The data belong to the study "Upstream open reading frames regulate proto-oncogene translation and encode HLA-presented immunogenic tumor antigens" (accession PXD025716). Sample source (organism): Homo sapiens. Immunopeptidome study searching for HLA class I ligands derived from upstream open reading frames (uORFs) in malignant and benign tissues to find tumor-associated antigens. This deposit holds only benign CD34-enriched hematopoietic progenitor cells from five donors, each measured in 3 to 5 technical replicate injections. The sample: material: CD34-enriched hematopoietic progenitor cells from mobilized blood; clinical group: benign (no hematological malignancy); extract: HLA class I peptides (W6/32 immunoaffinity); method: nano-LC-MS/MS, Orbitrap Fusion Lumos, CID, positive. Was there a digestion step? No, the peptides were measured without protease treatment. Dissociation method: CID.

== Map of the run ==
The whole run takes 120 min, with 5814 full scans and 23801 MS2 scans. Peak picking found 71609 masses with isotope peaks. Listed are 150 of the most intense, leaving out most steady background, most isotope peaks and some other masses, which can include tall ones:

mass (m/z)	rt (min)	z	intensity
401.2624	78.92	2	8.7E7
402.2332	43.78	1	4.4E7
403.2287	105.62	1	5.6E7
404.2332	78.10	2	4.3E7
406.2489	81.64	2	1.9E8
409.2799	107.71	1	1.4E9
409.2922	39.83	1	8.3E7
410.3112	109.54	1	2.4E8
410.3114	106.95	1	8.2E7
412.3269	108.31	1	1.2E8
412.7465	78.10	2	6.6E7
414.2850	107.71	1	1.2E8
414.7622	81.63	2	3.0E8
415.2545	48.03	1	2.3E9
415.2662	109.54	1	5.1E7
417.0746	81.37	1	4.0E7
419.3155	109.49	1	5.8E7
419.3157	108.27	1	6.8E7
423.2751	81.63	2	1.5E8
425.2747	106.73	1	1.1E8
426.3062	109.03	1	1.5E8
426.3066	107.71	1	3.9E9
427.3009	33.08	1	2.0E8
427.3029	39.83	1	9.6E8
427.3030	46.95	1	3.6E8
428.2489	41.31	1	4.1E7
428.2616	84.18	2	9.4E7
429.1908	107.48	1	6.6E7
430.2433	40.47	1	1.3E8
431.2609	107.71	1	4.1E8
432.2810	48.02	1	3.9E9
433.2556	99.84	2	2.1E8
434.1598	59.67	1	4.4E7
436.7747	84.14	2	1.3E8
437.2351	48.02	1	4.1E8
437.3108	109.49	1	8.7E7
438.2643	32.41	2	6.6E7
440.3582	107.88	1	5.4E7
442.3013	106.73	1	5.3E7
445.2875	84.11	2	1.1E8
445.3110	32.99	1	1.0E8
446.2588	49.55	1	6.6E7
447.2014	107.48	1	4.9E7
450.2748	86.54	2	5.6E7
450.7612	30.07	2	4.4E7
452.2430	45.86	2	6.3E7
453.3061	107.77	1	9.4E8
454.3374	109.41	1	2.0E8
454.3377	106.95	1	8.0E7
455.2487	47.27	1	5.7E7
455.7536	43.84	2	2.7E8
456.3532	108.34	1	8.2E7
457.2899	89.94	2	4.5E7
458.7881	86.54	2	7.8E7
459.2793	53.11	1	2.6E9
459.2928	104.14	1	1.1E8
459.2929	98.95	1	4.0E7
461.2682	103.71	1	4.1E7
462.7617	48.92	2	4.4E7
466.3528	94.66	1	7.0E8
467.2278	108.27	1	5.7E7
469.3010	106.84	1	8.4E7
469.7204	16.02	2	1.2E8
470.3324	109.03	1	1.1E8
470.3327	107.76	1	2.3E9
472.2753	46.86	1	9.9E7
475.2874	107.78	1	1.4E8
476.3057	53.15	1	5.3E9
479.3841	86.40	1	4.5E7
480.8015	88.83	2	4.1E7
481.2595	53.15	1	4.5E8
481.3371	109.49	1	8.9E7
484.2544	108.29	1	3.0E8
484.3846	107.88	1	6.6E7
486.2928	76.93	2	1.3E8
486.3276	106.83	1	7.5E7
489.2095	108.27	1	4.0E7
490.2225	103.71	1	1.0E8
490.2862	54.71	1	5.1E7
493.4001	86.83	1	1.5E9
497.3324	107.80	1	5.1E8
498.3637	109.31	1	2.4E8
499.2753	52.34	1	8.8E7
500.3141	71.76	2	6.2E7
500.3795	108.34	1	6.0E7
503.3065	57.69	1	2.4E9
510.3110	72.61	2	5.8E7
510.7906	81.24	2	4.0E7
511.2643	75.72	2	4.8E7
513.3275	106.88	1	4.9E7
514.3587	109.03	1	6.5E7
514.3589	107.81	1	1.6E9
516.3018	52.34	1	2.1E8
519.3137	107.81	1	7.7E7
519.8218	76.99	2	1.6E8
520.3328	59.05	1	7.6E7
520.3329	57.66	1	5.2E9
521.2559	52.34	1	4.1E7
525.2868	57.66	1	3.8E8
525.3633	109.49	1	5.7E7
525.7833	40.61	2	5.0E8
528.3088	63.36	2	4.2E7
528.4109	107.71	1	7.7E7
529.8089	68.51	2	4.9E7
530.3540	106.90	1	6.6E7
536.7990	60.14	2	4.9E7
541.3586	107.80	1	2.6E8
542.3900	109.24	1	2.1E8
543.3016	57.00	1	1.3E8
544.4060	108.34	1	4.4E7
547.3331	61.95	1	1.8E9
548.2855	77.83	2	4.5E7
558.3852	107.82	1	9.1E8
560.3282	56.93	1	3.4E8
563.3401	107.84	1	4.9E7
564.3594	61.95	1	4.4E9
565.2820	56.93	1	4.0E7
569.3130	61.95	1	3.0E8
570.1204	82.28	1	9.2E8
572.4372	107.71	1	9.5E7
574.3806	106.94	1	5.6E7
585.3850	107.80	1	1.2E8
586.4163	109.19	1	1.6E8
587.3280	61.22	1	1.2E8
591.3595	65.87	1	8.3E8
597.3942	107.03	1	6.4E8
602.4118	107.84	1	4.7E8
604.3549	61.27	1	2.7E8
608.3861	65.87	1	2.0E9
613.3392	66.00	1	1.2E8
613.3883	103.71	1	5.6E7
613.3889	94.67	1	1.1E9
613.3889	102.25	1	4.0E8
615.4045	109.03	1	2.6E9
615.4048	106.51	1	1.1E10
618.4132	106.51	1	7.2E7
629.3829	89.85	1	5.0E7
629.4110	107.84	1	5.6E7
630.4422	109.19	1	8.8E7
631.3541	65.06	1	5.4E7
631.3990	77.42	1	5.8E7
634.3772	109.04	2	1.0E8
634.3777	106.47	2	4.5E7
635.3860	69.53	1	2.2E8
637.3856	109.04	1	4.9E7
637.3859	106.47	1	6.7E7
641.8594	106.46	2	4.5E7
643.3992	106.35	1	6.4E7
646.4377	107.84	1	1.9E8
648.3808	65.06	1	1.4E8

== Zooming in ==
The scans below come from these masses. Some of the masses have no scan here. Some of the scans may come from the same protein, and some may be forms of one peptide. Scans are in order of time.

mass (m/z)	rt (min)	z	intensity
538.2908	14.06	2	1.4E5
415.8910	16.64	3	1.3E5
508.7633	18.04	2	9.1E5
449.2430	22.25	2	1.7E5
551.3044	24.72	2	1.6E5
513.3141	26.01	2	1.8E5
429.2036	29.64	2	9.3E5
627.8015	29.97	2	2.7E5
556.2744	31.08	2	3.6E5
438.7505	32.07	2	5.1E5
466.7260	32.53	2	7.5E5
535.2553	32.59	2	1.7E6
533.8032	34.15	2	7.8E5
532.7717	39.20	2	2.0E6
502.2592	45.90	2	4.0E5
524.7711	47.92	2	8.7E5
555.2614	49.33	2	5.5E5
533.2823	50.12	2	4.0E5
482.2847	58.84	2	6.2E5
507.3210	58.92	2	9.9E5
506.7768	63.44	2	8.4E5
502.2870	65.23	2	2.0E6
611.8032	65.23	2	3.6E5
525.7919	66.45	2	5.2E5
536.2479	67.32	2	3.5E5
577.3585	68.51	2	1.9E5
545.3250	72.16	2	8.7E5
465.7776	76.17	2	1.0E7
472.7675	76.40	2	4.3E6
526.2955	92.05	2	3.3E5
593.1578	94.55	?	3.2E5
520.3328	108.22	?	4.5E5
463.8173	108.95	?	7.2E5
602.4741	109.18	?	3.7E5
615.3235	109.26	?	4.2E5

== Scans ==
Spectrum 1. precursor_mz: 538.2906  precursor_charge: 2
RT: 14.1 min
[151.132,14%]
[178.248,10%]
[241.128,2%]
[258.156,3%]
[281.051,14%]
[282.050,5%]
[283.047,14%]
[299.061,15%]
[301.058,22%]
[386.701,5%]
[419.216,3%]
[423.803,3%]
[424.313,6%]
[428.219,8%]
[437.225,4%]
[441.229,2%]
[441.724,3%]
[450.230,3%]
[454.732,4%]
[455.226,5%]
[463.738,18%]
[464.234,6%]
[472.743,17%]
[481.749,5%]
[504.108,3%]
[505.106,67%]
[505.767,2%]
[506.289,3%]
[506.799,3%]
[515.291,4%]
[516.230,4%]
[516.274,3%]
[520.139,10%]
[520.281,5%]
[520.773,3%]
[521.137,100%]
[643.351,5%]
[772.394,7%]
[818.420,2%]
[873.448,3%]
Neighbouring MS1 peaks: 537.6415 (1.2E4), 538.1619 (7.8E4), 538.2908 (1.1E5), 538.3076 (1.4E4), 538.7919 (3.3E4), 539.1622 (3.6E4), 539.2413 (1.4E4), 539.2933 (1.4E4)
Match: TRKEQETAL, 99%
Source protein: Integrator complex subunit 11 (INTS11, Q5TA45)
Labelled peaks:
y7: 818.420
b2: 258.156
b4: 515.291
b5: 643.351
b6: 772.394
b6++: 386.701
b7: 873.448
b7++: 437.225
b8++: 472.743
b2-NH3: 241.128
b7-H2O++: 428.219
b8-H2O++: 463.738
b8-NH3++: 464.234

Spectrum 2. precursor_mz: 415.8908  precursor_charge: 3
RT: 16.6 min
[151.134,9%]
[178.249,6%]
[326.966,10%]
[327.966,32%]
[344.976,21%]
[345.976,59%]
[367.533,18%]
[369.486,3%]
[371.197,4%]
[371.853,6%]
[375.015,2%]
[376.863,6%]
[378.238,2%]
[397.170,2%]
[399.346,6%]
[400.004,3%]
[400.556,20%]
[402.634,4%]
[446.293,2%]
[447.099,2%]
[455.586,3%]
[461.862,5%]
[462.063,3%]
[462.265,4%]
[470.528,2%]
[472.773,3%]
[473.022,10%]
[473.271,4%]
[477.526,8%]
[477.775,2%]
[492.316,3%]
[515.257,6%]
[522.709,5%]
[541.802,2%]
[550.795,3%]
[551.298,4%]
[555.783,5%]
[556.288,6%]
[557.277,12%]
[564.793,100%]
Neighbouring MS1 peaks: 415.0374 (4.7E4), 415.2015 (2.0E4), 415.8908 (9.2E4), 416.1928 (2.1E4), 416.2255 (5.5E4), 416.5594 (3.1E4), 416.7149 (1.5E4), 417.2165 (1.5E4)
Match: YLRSHKDEVV, 90%
Source protein: Ras GTPase-activating-like protein IQGAP1 (IQGAP1, P46940)
Labelled peaks:
y9++: 541.802
b8++: 515.257
b9++: 564.793
b9-H2O++: 555.783
b9-NH3++: 556.288

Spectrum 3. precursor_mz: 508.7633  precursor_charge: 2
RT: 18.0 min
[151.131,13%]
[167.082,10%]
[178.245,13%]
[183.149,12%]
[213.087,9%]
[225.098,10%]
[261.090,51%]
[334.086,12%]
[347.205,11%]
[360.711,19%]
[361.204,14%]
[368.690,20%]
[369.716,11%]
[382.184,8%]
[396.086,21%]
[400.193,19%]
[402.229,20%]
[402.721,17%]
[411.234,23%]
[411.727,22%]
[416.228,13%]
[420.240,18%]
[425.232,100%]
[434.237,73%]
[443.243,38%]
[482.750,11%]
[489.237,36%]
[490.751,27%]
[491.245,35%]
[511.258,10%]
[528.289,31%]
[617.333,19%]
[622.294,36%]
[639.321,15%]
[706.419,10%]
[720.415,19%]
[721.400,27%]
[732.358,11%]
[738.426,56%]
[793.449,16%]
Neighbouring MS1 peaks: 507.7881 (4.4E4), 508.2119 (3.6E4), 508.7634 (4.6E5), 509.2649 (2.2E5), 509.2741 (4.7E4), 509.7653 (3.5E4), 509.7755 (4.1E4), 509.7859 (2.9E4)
Match: QRDKPIEM, 99%
Source protein: Armadillo repeat-containing protein 8 (ARMC8, Q8IUR7)
Labelled peaks:
y4: 489.237
y5: 617.333
y6: 732.358
b3: 400.193
b4: 528.289
b6: 738.426
b6++: 369.716
b7++: 434.237
y2-H2O: 261.090
b3-H2O: 382.184
b4-NH3: 511.258
b6-H2O: 720.415
b6-NH3: 721.400
b6-H2O++: 360.711
b6-NH3++: 361.204
b7-H2O++: 425.232

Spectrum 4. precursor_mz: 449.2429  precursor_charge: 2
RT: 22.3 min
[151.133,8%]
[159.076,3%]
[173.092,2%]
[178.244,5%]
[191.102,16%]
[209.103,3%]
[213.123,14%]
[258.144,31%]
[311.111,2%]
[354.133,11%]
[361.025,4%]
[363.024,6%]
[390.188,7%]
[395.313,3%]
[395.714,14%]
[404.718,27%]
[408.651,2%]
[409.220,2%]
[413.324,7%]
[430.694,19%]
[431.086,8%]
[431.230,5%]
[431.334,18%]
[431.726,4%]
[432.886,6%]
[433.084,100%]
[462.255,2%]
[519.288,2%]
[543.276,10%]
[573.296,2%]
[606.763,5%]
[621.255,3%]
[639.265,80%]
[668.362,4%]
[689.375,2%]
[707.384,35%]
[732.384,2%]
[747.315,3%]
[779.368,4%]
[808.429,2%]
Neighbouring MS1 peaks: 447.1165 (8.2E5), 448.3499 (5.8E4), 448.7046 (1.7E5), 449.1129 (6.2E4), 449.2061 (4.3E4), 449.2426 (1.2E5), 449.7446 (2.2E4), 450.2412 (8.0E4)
Match: AHVQTGITA, 99%
Source protein: Ataxin-2-like protein (ATXN2L, Q8WWM7)
Labelled peaks:
y2: 191.102
y5: 462.255
y7: 689.375
b2: 209.103
b7: 707.384
b8: 808.429
b8++: 404.718
y2-H2O: 173.092
b8-H2O++: 395.714
Probable second peptide in the scan: SAVPSTSTM(ox) (2+, m/z 448.70): b2 159.076, b3 258.144, y3 354.133, b6 543.276, y6 639.265

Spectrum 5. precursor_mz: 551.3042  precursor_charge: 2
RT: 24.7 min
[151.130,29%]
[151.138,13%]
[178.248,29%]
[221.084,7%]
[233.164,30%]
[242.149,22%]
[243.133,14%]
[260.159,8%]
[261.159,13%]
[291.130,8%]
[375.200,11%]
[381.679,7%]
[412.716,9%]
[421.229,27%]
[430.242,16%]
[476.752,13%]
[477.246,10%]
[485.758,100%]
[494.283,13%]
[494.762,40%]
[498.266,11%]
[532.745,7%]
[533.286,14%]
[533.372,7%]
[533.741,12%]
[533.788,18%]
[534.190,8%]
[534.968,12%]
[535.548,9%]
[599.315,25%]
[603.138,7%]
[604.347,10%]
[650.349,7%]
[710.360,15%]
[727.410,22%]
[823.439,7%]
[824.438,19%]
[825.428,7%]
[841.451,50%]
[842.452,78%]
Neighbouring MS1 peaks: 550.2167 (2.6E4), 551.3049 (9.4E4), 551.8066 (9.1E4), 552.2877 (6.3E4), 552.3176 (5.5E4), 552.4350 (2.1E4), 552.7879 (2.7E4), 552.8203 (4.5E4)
Match: FLNKTTHQL, 99%
Source protein: Trafficking protein particle complex subunit 11 (TRAPPC11, Q7Z392)
Labelled peaks:
y2: 260.159
y4: 498.266
y5: 599.315
y6: 727.410
y7: 841.451
y7++: 421.229
b2: 261.159
b3: 375.200
b5: 604.347
b7: 842.452
b8++: 485.758
y2-H2O: 242.149
y2-NH3: 243.133
y7-H2O: 823.439
y7-NH3++: 412.716
b7-H2O: 824.438
b7-NH3: 825.428
b8-H2O++: 476.752
b8-NH3++: 477.246
a2: 233.164

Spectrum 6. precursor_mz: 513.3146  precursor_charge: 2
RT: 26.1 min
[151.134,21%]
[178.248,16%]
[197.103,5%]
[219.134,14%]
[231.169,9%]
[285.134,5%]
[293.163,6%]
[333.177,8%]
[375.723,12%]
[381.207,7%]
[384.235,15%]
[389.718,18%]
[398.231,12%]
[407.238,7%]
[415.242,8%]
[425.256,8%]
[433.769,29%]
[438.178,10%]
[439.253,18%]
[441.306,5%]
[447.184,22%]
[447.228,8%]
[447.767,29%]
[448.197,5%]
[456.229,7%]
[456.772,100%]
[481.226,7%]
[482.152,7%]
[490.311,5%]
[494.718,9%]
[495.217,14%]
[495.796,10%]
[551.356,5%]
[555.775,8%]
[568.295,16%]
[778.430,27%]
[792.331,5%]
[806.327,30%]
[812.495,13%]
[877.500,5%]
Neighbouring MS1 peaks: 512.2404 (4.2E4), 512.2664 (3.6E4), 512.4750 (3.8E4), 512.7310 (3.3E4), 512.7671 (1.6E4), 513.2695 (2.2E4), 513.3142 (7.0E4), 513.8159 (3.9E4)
Match: GRSRQPLVL, 99%
Source protein: PAK4-inhibitor INKA1 (INKA1, Q96EL1)
Labelled peaks:
y2: 231.169
y4: 441.306
y7: 812.495
b5++: 293.163
b7++: 398.231
b8++: 447.767
b2-NH3: 197.103
b4-H2O: 439.253
b5-NH3: 568.295
b6-NH3++: 333.177
b7-NH3: 778.430
b7-NH3++: 389.718
b8-NH3: 877.500

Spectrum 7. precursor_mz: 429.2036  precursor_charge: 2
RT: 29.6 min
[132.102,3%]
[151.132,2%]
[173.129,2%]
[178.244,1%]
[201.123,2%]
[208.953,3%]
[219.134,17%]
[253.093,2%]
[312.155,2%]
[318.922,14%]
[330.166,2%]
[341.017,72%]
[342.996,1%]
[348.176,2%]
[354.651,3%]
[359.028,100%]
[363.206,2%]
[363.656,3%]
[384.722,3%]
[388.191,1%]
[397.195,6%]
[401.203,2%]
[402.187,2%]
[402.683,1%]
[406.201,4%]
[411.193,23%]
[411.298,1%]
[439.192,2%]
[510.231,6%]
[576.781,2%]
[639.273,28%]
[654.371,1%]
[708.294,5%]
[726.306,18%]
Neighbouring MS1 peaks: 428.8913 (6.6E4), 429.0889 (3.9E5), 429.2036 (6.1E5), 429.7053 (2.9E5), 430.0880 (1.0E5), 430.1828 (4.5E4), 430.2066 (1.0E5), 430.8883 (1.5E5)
Match: DHSVAESL, 99%
Source protein: Delta(3,5)-Delta(2,4)-dienoyl-CoA isomerase, mitochondrial (ECH1, Q13011)
Labelled peaks:
y1: 132.102
y2: 219.134
y3: 348.176
b2: 253.093
b4: 439.192
b5: 510.231
b6: 639.273
b7: 726.306
b7++: 363.656
y2-H2O: 201.123
y3-H2O: 330.166
y4-H2O: 401.203
b7-H2O: 708.294
b7-H2O++: 354.651

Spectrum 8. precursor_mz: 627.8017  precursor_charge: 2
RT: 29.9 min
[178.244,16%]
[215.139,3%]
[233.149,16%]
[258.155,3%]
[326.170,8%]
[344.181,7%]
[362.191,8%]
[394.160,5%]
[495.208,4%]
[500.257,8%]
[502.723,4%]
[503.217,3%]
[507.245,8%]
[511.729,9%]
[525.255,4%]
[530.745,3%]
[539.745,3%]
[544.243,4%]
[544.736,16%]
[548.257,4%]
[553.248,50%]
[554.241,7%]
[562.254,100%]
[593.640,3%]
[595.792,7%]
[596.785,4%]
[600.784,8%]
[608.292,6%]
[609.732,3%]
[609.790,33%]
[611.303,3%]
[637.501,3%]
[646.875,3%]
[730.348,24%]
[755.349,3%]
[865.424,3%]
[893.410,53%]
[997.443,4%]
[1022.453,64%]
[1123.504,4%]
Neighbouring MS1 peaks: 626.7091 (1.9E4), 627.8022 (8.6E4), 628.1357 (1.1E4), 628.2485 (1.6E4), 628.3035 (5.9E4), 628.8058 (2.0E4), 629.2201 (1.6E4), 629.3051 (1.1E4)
Match: TRNQETYETL, 99%
Source protein: High affinity immunoglobulin epsilon receptor subunit gamma (FCER1G, P30273)
Labelled peaks:
y2: 233.149
y3: 362.191
y4: 525.255
y6: 755.349
y8: 997.443
b2: 258.155
b4: 500.257
b6: 730.348
b7: 893.410
b8: 1022.453
b8++: 511.729
b9: 1123.504
b9++: 562.254
y2-H2O: 215.139
y3-H2O: 344.181
y4-H2O: 507.245
y5-H2O: 608.292
b8-H2O++: 502.723
b8-NH3++: 503.217
b9-H2O++: 553.248
int ETY: 394.160
int TYET: 495.208

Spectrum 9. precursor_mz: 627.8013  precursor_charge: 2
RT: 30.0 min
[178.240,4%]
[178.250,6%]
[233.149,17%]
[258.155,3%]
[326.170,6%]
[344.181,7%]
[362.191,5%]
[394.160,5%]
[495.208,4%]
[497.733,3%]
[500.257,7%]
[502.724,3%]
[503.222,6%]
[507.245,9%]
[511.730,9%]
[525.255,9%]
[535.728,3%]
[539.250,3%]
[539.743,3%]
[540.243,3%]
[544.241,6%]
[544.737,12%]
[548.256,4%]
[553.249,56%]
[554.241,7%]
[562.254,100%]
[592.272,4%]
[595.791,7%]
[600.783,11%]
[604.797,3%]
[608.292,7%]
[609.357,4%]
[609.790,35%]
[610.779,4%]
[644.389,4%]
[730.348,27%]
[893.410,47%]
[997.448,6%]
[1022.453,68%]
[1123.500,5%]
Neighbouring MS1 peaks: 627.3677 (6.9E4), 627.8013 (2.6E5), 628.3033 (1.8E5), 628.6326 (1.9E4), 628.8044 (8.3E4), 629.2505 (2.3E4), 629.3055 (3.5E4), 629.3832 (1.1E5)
Same precursor as scan 8 and at about the same time. Shared peaks include scan 8's b8, b8++, b9, b9++, y2, y3, y4 and y8.
Match: TRNQETYETL, 99%
Source protein: High affinity immunoglobulin epsilon receptor subunit gamma (FCER1G, P30273)
Labelled peaks:
y2: 233.149
y3: 362.191
y4: 525.255
y8: 997.448
b2: 258.155
b4: 500.257
b6: 730.348
b7: 893.410
b8: 1022.453
b8++: 511.730
b9: 1123.500
b9++: 562.254
y3-H2O: 344.181
y4-H2O: 507.245
y5-H2O: 608.292
b8-H2O++: 502.724
b8-NH3++: 503.222
b9-H2O++: 553.249
int ETY: 394.160
int TYET: 495.208

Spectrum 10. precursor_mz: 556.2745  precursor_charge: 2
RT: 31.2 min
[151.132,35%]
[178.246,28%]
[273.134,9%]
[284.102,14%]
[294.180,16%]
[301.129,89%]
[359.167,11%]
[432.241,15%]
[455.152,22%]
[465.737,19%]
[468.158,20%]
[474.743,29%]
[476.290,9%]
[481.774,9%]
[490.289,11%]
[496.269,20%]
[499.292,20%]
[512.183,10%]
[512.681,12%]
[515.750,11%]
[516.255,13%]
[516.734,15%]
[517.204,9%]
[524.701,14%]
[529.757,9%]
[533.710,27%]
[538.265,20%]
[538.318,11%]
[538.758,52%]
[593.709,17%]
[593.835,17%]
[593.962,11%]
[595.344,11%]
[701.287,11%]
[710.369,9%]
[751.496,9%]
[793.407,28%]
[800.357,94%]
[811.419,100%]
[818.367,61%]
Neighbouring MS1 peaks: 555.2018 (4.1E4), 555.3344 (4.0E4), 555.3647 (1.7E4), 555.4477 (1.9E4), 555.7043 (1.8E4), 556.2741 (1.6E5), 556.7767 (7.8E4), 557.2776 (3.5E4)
Match: YHTDTTVKF, 99%
Source protein: DNA topoisomerase 2-alpha (TOP2A, P11388) (or a close relative)
Labelled peaks:
y2: 294.180
y5: 595.344
y6: 710.369
y7: 811.419
y8++: 474.743
b2: 301.129
b4: 517.204
b7: 818.367
y4-H2O: 476.290
y7-H2O: 793.407
y8-H2O++: 465.737
b6-H2O: 701.287
b7-H2O: 800.357
a2: 273.134

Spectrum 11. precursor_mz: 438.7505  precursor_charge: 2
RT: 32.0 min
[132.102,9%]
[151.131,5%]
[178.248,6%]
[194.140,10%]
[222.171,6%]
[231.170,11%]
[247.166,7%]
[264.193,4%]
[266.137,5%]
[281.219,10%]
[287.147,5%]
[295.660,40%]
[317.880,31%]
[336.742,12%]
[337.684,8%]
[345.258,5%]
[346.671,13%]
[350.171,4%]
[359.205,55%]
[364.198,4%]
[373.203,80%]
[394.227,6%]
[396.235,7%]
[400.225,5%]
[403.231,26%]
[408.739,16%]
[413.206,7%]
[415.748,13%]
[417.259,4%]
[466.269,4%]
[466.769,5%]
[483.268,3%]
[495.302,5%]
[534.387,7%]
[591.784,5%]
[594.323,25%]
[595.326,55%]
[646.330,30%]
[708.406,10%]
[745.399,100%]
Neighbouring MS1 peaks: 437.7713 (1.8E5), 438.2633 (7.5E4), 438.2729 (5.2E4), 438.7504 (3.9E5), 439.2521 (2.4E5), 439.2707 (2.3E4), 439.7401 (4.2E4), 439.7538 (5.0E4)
Match: APARSYVL, 99%
Source protein: Membrane-bound acylglycerophosphatidylinositol O-acyltransferase MBOAT7 (MBOAT7, Q96N66)
Labelled peaks:
y1: 132.102
y2: 231.170
y6: 708.406
y7++: 403.231
b4: 396.235
b5: 483.268
b6: 646.330
b7: 745.399
b7++: 373.203
b7-H2O++: 364.198
int SYV: 350.171

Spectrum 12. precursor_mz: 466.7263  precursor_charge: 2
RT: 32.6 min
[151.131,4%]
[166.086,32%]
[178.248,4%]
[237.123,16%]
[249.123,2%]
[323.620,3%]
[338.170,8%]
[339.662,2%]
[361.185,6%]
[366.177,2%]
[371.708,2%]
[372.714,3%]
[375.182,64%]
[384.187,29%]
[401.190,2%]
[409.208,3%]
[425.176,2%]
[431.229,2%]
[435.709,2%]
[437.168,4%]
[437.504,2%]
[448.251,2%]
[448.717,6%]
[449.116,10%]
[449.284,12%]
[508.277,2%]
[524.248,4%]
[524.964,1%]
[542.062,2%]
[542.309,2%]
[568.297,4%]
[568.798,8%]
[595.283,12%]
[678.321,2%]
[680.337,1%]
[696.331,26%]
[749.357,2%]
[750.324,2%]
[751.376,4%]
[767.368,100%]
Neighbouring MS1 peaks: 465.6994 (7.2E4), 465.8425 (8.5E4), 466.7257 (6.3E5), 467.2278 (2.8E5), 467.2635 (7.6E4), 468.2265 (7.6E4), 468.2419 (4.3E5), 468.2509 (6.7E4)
Match: HGTEVATAF, 99%
Source protein: Rho family-interacting cell polarization regulator 2 (RIPOR2, Q9Y4F9)
Labelled peaks:
y1: 166.086
y2: 237.123
y3: 338.170
y4: 409.208
y5: 508.277
b4: 425.176
b5: 524.248
b6: 595.283
b7: 696.331
b8: 767.368
b8++: 384.187
b7-H2O: 678.321
b7-H2O++: 339.662
b8-H2O: 749.357
b8-H2O++: 375.182

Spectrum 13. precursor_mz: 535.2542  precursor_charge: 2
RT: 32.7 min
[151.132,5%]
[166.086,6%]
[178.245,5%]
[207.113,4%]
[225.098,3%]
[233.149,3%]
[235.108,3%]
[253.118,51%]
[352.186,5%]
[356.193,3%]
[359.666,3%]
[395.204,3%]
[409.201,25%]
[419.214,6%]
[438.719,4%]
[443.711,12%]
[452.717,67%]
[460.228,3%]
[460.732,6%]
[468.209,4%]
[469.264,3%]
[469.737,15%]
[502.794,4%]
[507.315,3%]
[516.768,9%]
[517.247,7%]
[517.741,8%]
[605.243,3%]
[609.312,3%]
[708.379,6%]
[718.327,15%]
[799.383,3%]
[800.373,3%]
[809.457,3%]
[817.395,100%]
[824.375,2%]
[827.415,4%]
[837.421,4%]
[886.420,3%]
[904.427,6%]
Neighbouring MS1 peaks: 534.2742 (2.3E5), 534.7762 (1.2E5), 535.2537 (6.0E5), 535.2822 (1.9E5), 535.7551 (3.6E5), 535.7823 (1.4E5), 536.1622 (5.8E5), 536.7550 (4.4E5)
Match: SHHENLVSF, 99%
Source protein: Twisted gastrulation protein homolog 1 (TWSG1, Q9GZX9)
Labelled peaks:
y1: 166.086
y2: 253.118
y3: 352.186
b2: 225.098
b5: 605.243
b6: 718.327
b6++: 359.666
b7: 817.395
b7++: 409.201
b8: 904.427
b8++: 452.717
y2-H2O: 235.108
b7-H2O: 799.383
b7-NH3: 800.373
b8-H2O: 886.420
b8-H2O++: 443.711

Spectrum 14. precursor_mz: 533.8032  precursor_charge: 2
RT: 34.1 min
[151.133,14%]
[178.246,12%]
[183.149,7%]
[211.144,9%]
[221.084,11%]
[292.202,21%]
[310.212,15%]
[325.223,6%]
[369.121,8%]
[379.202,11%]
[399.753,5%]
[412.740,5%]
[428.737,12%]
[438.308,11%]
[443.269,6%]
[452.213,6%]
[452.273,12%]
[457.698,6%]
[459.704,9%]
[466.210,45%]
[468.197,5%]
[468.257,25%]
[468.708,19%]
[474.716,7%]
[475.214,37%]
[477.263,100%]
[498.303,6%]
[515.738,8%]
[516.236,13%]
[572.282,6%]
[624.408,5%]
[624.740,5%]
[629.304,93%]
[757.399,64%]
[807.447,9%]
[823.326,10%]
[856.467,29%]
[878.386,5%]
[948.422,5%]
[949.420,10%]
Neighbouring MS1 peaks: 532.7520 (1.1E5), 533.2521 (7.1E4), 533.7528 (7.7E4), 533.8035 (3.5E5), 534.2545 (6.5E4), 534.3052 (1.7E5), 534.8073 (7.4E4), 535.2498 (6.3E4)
Match: LPVKGFRSY, 90%
Source protein: DNA topoisomerase 2-alpha (TOP2A, P11388)
Labelled peaks:
y4: 572.282
y5: 629.304
y6: 757.399
y6++: 379.202
y7: 856.467
y7++: 428.737
y8++: 477.263
b2: 211.144
b3: 310.212
b4: 438.308
b7++: 399.753
b8++: 443.269
y8-H2O++: 468.257
b3-H2O: 292.202
a2: 183.149
int PVK: 325.223

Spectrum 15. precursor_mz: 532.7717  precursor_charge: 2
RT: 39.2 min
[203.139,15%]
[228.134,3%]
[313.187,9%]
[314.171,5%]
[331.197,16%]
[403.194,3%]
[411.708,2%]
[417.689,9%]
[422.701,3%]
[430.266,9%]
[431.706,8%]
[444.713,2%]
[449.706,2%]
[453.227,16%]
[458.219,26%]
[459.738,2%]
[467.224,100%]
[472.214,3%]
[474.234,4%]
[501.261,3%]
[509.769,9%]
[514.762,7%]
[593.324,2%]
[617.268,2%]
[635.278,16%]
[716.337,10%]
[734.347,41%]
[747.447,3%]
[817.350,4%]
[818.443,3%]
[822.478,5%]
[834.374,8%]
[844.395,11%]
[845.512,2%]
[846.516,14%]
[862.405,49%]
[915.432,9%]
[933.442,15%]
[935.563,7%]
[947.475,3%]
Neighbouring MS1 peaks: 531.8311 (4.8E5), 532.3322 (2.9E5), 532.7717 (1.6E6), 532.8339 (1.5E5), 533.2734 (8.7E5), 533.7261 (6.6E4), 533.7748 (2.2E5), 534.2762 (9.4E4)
Match: ERDAYVQAL, 99%
Source protein: Brefeldin A-inhibited guanine nucleotide-exchange protein 1 (ARFGEF1, Q9Y6D6) (or a close relative)
Labelled peaks:
y2: 203.139
y3: 331.197
y4: 430.266
y5: 593.324
b4: 472.214
b5: 635.278
b6: 734.347
b7: 862.405
b7++: 431.706
b8: 933.442
b8++: 467.224
y3-H2O: 313.187
y3-NH3: 314.171
y8-NH3++: 459.738
b5-H2O: 617.268
b6-H2O: 716.337
b7-H2O: 844.395
b7-H2O++: 422.701
b8-H2O: 915.432
b8-H2O++: 458.219
int VQ: 228.134

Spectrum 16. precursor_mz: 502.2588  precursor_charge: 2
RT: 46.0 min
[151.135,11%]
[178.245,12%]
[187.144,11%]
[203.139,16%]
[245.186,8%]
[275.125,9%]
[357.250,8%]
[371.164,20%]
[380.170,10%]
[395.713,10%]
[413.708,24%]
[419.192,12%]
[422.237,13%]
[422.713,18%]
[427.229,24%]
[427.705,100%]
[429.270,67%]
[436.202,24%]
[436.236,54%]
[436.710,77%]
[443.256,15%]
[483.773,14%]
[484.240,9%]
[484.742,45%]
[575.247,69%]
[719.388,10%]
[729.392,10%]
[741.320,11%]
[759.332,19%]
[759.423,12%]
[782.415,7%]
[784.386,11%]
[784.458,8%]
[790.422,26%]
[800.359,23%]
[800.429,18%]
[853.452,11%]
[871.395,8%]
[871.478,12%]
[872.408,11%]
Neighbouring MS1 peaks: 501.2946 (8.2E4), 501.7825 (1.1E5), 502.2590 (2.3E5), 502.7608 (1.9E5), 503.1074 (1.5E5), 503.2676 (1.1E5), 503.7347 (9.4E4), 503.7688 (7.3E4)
Match: HHNWPSLL, 99%
Source protein: DNA topoisomerase 2-alpha (TOP2A, P11388) (or a close relative)
Labelled peaks:
y2: 245.186
y4: 429.270
y6: 729.392
b2: 275.125
b4: 575.247
b6: 759.332
b6++: 380.170
b7: 872.408
b7++: 436.710
b6-H2O: 741.320
b7-H2O++: 427.705

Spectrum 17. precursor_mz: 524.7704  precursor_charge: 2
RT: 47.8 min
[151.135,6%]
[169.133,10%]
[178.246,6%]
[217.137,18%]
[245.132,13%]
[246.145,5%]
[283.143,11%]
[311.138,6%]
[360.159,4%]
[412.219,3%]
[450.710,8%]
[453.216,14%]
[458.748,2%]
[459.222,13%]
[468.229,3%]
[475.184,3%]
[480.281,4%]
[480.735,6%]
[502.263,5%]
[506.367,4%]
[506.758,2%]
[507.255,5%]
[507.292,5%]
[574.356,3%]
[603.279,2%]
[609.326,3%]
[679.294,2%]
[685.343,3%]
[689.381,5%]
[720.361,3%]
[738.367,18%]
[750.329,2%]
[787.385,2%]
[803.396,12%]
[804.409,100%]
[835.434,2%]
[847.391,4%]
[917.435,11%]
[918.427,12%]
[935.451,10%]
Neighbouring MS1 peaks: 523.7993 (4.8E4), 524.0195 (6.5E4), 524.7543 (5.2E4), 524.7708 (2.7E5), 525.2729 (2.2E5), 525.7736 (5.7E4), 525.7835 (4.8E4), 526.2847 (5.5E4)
Match: IMDDKSLNI, 99%
Source protein: Ras GTPase-activating-like protein IQGAP1 (IQGAP1, P46940)
Labelled peaks:
y2: 246.145
y5: 574.356
y6: 689.381
y7: 804.409
y8: 935.451
y8++: 468.229
b2: 245.132
b3: 360.159
b4: 475.184
b5: 603.279
b7: 803.396
b8: 917.435
b8++: 459.222
y7-NH3: 787.385
y8-NH3: 918.427
b8-NH3++: 450.710
a2: 217.137

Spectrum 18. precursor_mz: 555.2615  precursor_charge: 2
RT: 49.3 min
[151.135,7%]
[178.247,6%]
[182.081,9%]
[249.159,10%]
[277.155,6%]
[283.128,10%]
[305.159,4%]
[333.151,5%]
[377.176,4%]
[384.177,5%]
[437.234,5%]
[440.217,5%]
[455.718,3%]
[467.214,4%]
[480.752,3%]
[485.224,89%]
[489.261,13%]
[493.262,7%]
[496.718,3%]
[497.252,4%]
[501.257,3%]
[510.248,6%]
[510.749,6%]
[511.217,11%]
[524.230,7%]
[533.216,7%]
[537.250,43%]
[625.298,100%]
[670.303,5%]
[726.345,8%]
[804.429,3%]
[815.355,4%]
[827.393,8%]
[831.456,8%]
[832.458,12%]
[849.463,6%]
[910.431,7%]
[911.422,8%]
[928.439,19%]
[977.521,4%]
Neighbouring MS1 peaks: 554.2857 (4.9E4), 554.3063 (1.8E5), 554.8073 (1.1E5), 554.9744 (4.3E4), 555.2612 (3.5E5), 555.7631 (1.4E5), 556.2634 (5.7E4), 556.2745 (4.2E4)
Match: YLYGQTTTY, 99%
Source protein: DNA topoisomerase 2-alpha (TOP2A, P11388)
Labelled peaks:
y1: 182.081
y2: 283.128
y3: 384.177
y4: 485.224
y6: 670.303
b2: 277.155
b3: 440.217
b5: 625.298
b6: 726.345
b7: 827.393
b8: 928.439
y4-H2O: 467.214
y7-H2O: 815.355
b8-H2O: 910.431
b8-NH3: 911.422
a2: 249.159

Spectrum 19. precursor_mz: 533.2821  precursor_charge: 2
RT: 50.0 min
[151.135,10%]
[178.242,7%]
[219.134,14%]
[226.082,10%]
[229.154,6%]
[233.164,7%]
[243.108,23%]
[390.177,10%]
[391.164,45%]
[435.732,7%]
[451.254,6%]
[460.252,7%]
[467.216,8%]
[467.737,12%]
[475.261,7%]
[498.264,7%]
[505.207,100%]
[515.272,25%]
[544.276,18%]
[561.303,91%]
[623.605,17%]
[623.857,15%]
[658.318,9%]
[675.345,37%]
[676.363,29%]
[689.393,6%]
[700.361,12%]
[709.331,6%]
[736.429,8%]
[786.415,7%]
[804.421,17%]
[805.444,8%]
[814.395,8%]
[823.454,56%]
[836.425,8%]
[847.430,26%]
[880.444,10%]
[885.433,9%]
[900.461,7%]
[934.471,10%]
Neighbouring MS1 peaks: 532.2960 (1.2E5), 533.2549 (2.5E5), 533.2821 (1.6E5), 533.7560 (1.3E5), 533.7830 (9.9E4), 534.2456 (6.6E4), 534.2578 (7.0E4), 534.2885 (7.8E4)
Match: NQSEKIFSL, 99%
Source protein: Zinc finger protein 426 (ZNF426, Q9BUY5)
Labelled peaks:
y2: 219.134
y6: 736.429
y7: 823.454
b2: 243.108
b6: 700.361
b7: 847.430
b8: 934.471
b8++: 467.737
y7-H2O: 805.444
b2-NH3: 226.082
Probable second peptide in the scan: YLGNINPQM(ox) (2+, m/z 533.25): y3 391.164, y4 505.207, b5 561.303, b6 675.345, b8 900.461

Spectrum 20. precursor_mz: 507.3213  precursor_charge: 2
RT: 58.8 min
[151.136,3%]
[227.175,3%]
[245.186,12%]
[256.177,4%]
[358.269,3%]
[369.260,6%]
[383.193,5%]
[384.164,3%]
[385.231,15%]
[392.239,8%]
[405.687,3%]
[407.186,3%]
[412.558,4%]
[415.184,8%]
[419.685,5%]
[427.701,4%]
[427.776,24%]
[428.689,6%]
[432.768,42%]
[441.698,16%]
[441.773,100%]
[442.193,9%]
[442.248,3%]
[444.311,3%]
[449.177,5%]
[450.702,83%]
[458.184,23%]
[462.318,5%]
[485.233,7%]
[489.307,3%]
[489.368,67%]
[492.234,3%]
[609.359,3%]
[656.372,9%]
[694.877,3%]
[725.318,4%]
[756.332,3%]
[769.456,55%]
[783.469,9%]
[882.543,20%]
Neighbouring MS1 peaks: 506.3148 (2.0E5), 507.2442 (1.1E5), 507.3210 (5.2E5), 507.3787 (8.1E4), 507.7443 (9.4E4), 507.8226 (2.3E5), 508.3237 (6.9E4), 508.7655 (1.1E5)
Match: VREGTILIL, 99%
Source protein: Armadillo repeat-containing protein 5 (ARMC5, Q96C12)
Labelled peaks:
y2: 245.186
y3: 358.269
b2: 256.177
b6: 656.372
b7: 769.456
b7++: 385.231
b8: 882.543
b8++: 441.773
y2-H2O: 227.175
b8-H2O++: 432.768

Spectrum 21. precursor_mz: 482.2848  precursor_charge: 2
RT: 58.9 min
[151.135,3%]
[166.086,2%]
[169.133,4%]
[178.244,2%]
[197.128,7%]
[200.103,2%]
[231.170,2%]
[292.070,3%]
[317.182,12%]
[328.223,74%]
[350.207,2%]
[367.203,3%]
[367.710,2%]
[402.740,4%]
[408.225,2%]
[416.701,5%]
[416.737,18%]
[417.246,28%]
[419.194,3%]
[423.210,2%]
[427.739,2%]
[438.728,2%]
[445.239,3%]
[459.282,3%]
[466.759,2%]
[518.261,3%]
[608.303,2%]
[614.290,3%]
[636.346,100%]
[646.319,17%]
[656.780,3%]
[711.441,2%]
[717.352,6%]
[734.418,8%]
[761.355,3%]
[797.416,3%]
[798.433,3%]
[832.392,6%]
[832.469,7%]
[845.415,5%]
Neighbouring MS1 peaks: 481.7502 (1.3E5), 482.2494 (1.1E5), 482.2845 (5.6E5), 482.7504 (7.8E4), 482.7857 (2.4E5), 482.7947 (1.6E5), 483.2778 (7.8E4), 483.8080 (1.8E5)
Match: THNLGIPVL, 90%
Source protein: Cytoplasmic dynein 1 light intermediate chain 1 (DYNC1LI1, Q9Y6G9) (or a close relative)
Labelled peaks:
y2: 231.170
y3: 328.223
b6: 636.346
b7++: 367.203
b8: 832.469
b8++: 416.737
b8-NH3++: 408.225
int PV-CO: 169.133
int PV: 197.128

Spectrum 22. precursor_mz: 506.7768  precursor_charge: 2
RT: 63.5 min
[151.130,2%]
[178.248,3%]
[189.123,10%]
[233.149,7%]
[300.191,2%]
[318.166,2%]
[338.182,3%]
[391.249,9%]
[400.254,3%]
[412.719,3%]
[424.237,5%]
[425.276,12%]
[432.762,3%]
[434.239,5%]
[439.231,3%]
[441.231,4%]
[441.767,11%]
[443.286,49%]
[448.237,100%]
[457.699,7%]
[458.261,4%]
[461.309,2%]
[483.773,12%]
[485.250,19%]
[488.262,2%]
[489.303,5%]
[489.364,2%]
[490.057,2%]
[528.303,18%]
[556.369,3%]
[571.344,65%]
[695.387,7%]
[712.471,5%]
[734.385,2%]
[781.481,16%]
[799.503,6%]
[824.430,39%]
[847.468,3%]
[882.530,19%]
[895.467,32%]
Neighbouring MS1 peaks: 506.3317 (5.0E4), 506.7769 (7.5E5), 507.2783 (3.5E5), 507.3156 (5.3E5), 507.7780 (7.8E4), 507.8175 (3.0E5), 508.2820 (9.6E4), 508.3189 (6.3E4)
Match: SHLFPLEAV, 99%
Source protein: Membrane-bound acylglycerophosphatidylinositol O-acyltransferase MBOAT7 (MBOAT7, Q96N66)
Labelled peaks:
y2: 189.123
y3: 318.166
y5: 528.303
b3: 338.182
b4: 485.250
b6: 695.387
b7: 824.430
b7++: 412.719
b8: 895.467
b8++: 448.237
b8-H2O++: 439.231
Probable second peptide in the scan: KLSEIPLTL (2+, m/z 507.32): y2 233.149, y4 443.286, b4 458.261, y5 556.369, b5 571.344, b7 781.481, b8 882.530

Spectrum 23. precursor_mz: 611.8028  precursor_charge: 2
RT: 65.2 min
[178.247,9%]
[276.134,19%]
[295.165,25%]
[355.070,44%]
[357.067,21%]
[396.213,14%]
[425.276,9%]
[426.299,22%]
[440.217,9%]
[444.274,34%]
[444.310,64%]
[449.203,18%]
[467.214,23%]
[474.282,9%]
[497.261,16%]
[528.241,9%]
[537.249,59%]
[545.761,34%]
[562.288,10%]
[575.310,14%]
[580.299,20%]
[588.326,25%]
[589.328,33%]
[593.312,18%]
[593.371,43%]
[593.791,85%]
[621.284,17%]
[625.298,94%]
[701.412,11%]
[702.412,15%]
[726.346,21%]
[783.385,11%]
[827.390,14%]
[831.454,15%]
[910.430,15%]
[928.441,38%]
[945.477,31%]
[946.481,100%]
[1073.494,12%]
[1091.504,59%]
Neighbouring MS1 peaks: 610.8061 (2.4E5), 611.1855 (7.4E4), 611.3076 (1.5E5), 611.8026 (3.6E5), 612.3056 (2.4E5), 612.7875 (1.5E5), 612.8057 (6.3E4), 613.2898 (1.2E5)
Against scan 18, this peptide measures about 113.08 Da heavier. Shared peaks include scan 18's b3, b5, b6, b7 and b8. Shifted by that mass: scan 18's y1 to 295.165 (y2 here), y2 to 396.213 (y3 here), y3 to 497.261 (y4 here), y6 to 783.385 (y7 here).
Match: YLYGQTTTYL, 99%
Source protein: DNA topoisomerase 2-alpha (TOP2A, P11388)
Labelled peaks:
y2: 295.165
y3: 396.213
y4: 497.261
y7: 783.385
b3: 440.217
b5: 625.298
b6: 726.346
b7: 827.390
b8: 928.441
b9: 1091.504
y5-H2O: 580.299
b8-H2O: 910.430
b9-H2O: 1073.494
int TTTY: 467.214
Probable second peptide in the scan: FQDEINWRL (2+, m/z 610.81): b2 276.134, y3 474.282, y4 588.326, y5 701.412, y7 945.477

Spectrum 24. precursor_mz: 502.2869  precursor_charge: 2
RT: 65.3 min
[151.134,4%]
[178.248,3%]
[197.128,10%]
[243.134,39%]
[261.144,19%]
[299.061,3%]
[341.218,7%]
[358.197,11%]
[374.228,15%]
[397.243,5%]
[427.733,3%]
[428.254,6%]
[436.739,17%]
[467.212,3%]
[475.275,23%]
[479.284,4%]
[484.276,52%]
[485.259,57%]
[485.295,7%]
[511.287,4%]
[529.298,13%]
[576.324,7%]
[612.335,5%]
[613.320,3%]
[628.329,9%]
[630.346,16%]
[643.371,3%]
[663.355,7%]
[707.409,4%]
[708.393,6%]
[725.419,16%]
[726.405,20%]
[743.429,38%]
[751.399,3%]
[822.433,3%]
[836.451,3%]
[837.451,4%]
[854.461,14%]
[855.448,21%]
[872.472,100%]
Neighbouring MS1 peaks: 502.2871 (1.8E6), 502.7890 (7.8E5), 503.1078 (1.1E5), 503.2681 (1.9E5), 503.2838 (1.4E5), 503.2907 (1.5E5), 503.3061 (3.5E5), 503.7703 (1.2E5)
Match: ILNSTTIEI, 99%
Source protein: DNA topoisomerase 2-alpha (TOP2A, P11388)
Labelled peaks:
y2: 261.144
y3: 374.228
y4: 475.275
y5: 576.324
y6: 663.355
b3: 341.218
b4: 428.254
b5: 529.298
b6: 630.346
b7: 743.429
b8: 872.472
y2-H2O: 243.134
b5-H2O: 511.287
b6-H2O: 612.335
b6-NH3: 613.320
b7-H2O: 725.419
b7-NH3: 726.405
b8-H2O: 854.461
b8-NH3: 855.448

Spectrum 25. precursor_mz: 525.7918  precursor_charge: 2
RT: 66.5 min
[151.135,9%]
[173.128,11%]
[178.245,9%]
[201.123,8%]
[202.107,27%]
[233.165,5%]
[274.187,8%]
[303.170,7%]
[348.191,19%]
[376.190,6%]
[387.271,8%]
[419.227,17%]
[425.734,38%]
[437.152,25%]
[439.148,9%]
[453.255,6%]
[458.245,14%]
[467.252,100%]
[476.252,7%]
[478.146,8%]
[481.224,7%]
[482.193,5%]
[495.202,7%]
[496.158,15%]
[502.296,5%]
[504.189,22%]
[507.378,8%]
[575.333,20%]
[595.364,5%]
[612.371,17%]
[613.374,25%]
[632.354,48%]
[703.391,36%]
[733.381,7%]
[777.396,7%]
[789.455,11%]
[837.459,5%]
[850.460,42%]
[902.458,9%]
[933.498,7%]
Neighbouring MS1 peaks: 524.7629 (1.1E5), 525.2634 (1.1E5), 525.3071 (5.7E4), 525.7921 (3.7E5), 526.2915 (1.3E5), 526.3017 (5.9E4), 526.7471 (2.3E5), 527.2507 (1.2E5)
Match: SLFAGGMLRV, 99%
Source protein: Transmembrane emp24 domain-containing protein 9 (TMED9, Q9BVK6)
Labelled peaks:
y2: 274.187
y3: 387.271
y5: 575.333
y6: 632.354
y7: 703.391
y8: 850.460
y8++: 425.734
b2: 201.123
b3: 348.191
b4: 419.227
b5: 476.252
b8: 777.396
b9: 933.498
b9++: 467.252
a2: 173.128

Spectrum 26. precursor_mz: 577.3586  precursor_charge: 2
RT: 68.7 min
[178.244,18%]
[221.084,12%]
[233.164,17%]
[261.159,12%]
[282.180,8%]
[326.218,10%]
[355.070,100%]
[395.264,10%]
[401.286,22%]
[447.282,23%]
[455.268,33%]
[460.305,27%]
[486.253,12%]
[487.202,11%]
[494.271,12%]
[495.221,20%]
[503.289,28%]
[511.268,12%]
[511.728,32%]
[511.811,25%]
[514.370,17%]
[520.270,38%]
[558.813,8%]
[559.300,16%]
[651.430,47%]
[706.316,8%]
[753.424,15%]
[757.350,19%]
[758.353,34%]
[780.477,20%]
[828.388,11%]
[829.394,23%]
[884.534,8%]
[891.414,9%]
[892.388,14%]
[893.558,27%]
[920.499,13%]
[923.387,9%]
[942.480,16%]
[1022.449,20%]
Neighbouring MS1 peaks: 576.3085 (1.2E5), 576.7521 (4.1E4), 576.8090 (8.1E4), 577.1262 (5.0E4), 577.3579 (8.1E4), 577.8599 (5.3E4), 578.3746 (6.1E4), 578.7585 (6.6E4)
Match: FLLEHIRIL, 99%
Source protein: Nischarin (NISCH, Q9Y2I1)
Labelled peaks:
y3: 401.286
y4: 514.370
y5: 651.430
y5++: 326.218
y6: 780.477
y7: 893.558
y7++: 447.282
b2: 261.159
b4: 503.289
b6: 753.424
b7++: 455.268
b8++: 511.811
a2: 233.164

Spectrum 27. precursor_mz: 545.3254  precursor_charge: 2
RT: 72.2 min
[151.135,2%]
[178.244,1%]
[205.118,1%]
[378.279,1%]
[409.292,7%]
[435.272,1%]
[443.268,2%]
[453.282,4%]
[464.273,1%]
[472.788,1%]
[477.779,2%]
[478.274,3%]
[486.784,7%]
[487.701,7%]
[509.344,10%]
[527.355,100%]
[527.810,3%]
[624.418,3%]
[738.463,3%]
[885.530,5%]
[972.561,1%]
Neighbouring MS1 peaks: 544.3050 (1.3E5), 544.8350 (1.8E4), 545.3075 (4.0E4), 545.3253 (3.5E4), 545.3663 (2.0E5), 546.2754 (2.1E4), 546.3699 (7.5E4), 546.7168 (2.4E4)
Match: RLGLALNFSV, 90%
Source protein: 14-3-3 protein eta (YWHAH, Q04917) (or a close relative)
Labelled peaks:
y2: 205.118
b6: 624.418
b7: 738.463
b8: 885.530
b8++: 443.268
b9: 972.561
b9++: 486.784
b9-H2O++: 477.779
b9-NH3++: 478.274

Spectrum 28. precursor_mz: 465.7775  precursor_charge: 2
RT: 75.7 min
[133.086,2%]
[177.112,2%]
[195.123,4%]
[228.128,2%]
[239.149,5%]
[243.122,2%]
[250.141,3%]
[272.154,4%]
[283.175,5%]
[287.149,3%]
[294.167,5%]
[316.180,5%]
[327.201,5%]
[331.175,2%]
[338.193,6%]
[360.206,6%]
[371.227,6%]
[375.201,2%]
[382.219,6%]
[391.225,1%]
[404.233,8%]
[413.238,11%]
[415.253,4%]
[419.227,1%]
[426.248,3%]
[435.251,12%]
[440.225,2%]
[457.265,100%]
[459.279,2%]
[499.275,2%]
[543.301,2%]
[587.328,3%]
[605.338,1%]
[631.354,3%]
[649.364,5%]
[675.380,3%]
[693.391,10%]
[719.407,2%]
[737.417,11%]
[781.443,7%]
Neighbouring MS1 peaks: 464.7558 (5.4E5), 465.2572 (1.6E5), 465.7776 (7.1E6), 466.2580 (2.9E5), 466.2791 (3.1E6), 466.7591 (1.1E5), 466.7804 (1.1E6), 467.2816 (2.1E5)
Match: not identified

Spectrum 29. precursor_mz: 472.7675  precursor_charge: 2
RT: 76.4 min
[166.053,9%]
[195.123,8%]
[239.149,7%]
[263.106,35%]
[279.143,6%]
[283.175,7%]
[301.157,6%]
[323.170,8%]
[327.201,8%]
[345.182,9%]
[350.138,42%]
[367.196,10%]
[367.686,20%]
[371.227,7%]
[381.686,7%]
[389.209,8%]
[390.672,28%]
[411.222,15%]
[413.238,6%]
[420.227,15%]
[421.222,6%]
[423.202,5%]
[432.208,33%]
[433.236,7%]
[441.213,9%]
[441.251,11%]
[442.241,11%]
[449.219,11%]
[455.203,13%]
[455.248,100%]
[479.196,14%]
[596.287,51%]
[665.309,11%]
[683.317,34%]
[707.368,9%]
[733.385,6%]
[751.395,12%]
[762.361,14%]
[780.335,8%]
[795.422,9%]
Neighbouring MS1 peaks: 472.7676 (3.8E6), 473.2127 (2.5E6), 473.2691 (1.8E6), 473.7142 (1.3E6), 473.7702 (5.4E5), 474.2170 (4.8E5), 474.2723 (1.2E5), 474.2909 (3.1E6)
Match: unassigned

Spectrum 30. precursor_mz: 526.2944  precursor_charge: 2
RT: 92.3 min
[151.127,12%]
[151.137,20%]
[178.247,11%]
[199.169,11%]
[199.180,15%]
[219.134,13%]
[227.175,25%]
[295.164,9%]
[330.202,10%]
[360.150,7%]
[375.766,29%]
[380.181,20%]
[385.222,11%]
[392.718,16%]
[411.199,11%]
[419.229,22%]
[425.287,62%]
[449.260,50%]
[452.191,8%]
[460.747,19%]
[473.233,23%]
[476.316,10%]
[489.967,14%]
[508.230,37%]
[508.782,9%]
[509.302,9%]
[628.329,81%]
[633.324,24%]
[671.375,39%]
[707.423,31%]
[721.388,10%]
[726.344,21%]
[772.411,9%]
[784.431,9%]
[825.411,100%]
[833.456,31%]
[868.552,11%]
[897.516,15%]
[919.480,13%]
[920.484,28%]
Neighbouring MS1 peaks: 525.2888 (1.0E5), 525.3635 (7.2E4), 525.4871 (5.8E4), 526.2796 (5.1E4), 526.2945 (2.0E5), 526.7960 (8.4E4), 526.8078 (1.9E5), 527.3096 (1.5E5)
Match: ILVDFFNAL, 90%
Source protein: Excitatory amino acid transporter 3 (SLC1A1, P43005)
Labelled peaks:
y6: 726.344
y7: 825.411
b2: 227.175
b8: 920.484
a2: 199.180

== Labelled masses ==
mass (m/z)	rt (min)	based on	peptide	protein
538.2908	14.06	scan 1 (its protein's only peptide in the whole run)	TRKEQETAL	INTS11 (rests on one peptide)
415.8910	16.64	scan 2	YLRSHKDEVV	IQGAP1
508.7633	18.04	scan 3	QRDKPIEM	ARMC8
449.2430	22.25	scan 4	AHVQTGITA	ATXN2L
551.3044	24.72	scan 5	FLNKTTHQL	TRAPPC11
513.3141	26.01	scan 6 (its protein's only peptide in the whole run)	GRSRQPLVL	INKA1 (rests on one peptide)
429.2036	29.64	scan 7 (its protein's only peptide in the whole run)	DHSVAESL	ECH1 (rests on one peptide)
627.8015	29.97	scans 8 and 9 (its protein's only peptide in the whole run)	TRNQETYETL	FCER1G (rests on one peptide)
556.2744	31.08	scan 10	YHTDTTVKF	TOP2A (or a close relative)
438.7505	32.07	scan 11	APARSYVL	MBOAT7
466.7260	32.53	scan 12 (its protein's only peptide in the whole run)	HGTEVATAF	RIPOR2 (rests on one peptide)
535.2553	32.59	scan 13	SHHENLVSF	TWSG1
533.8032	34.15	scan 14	LPVKGFRSY	TOP2A
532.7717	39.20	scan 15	ERDAYVQAL	ARFGEF1 (or a close relative)
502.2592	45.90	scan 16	HHNWPSLL	TOP2A (or a close relative)
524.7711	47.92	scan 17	IMDDKSLNI	IQGAP1
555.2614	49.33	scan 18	YLYGQTTTY	TOP2A
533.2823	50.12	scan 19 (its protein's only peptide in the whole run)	NQSEKIFSL	ZNF426 (rests on one peptide)
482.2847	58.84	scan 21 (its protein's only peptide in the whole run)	THNLGIPVL	DYNC1LI1 (or a close relative) (rests on one peptide)
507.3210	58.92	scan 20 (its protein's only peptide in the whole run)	VREGTILIL	ARMC5 (rests on one peptide)
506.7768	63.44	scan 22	SHLFPLEAV	MBOAT7
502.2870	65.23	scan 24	ILNSTTIEI	TOP2A
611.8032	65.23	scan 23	YLYGQTTTYL	TOP2A
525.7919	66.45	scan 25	SLFAGGMLRV	TMED9
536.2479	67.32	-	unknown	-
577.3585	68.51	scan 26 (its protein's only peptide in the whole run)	FLLEHIRIL	NISCH (rests on one peptide)
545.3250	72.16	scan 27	RLGLALNFSV	YWHAH (or a close relative)
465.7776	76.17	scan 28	unknown	-
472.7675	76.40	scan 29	likely a PEG-type polymer or detergent, one of a series 44.026 Da apart in neutral mass	-
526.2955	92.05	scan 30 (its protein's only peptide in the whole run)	ILVDFFNAL	SLC1A1 (rests on one peptide)
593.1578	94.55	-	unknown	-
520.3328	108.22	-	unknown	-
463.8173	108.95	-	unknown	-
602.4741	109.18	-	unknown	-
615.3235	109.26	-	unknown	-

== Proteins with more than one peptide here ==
- Scans 2 and 17: 2 peptides of Ras GTPase-activating-like protein IQGAP1 (IQGAP1, P46940). These scans cover residues 801-810 and 1079-1087 of its 1657 residues.
- Scans 10, 14, 16, 18, 23 and 24: 6 peptides of DNA topoisomerase 2-alpha (TOP2A, P11388). These scans cover residues 262-270, 558-565, 684-693, 915-923 and 960-968 of its 1531 residues. 2 of the peptides could also come from a close relative.
- Scans 11 and 22: 2 peptides of Membrane-bound acylglycerophosphatidylinositol O-acyltransferase MBOAT7 (MBOAT7, Q96N66). These scans cover residues 209-217 and 336-343 of its 472 residues.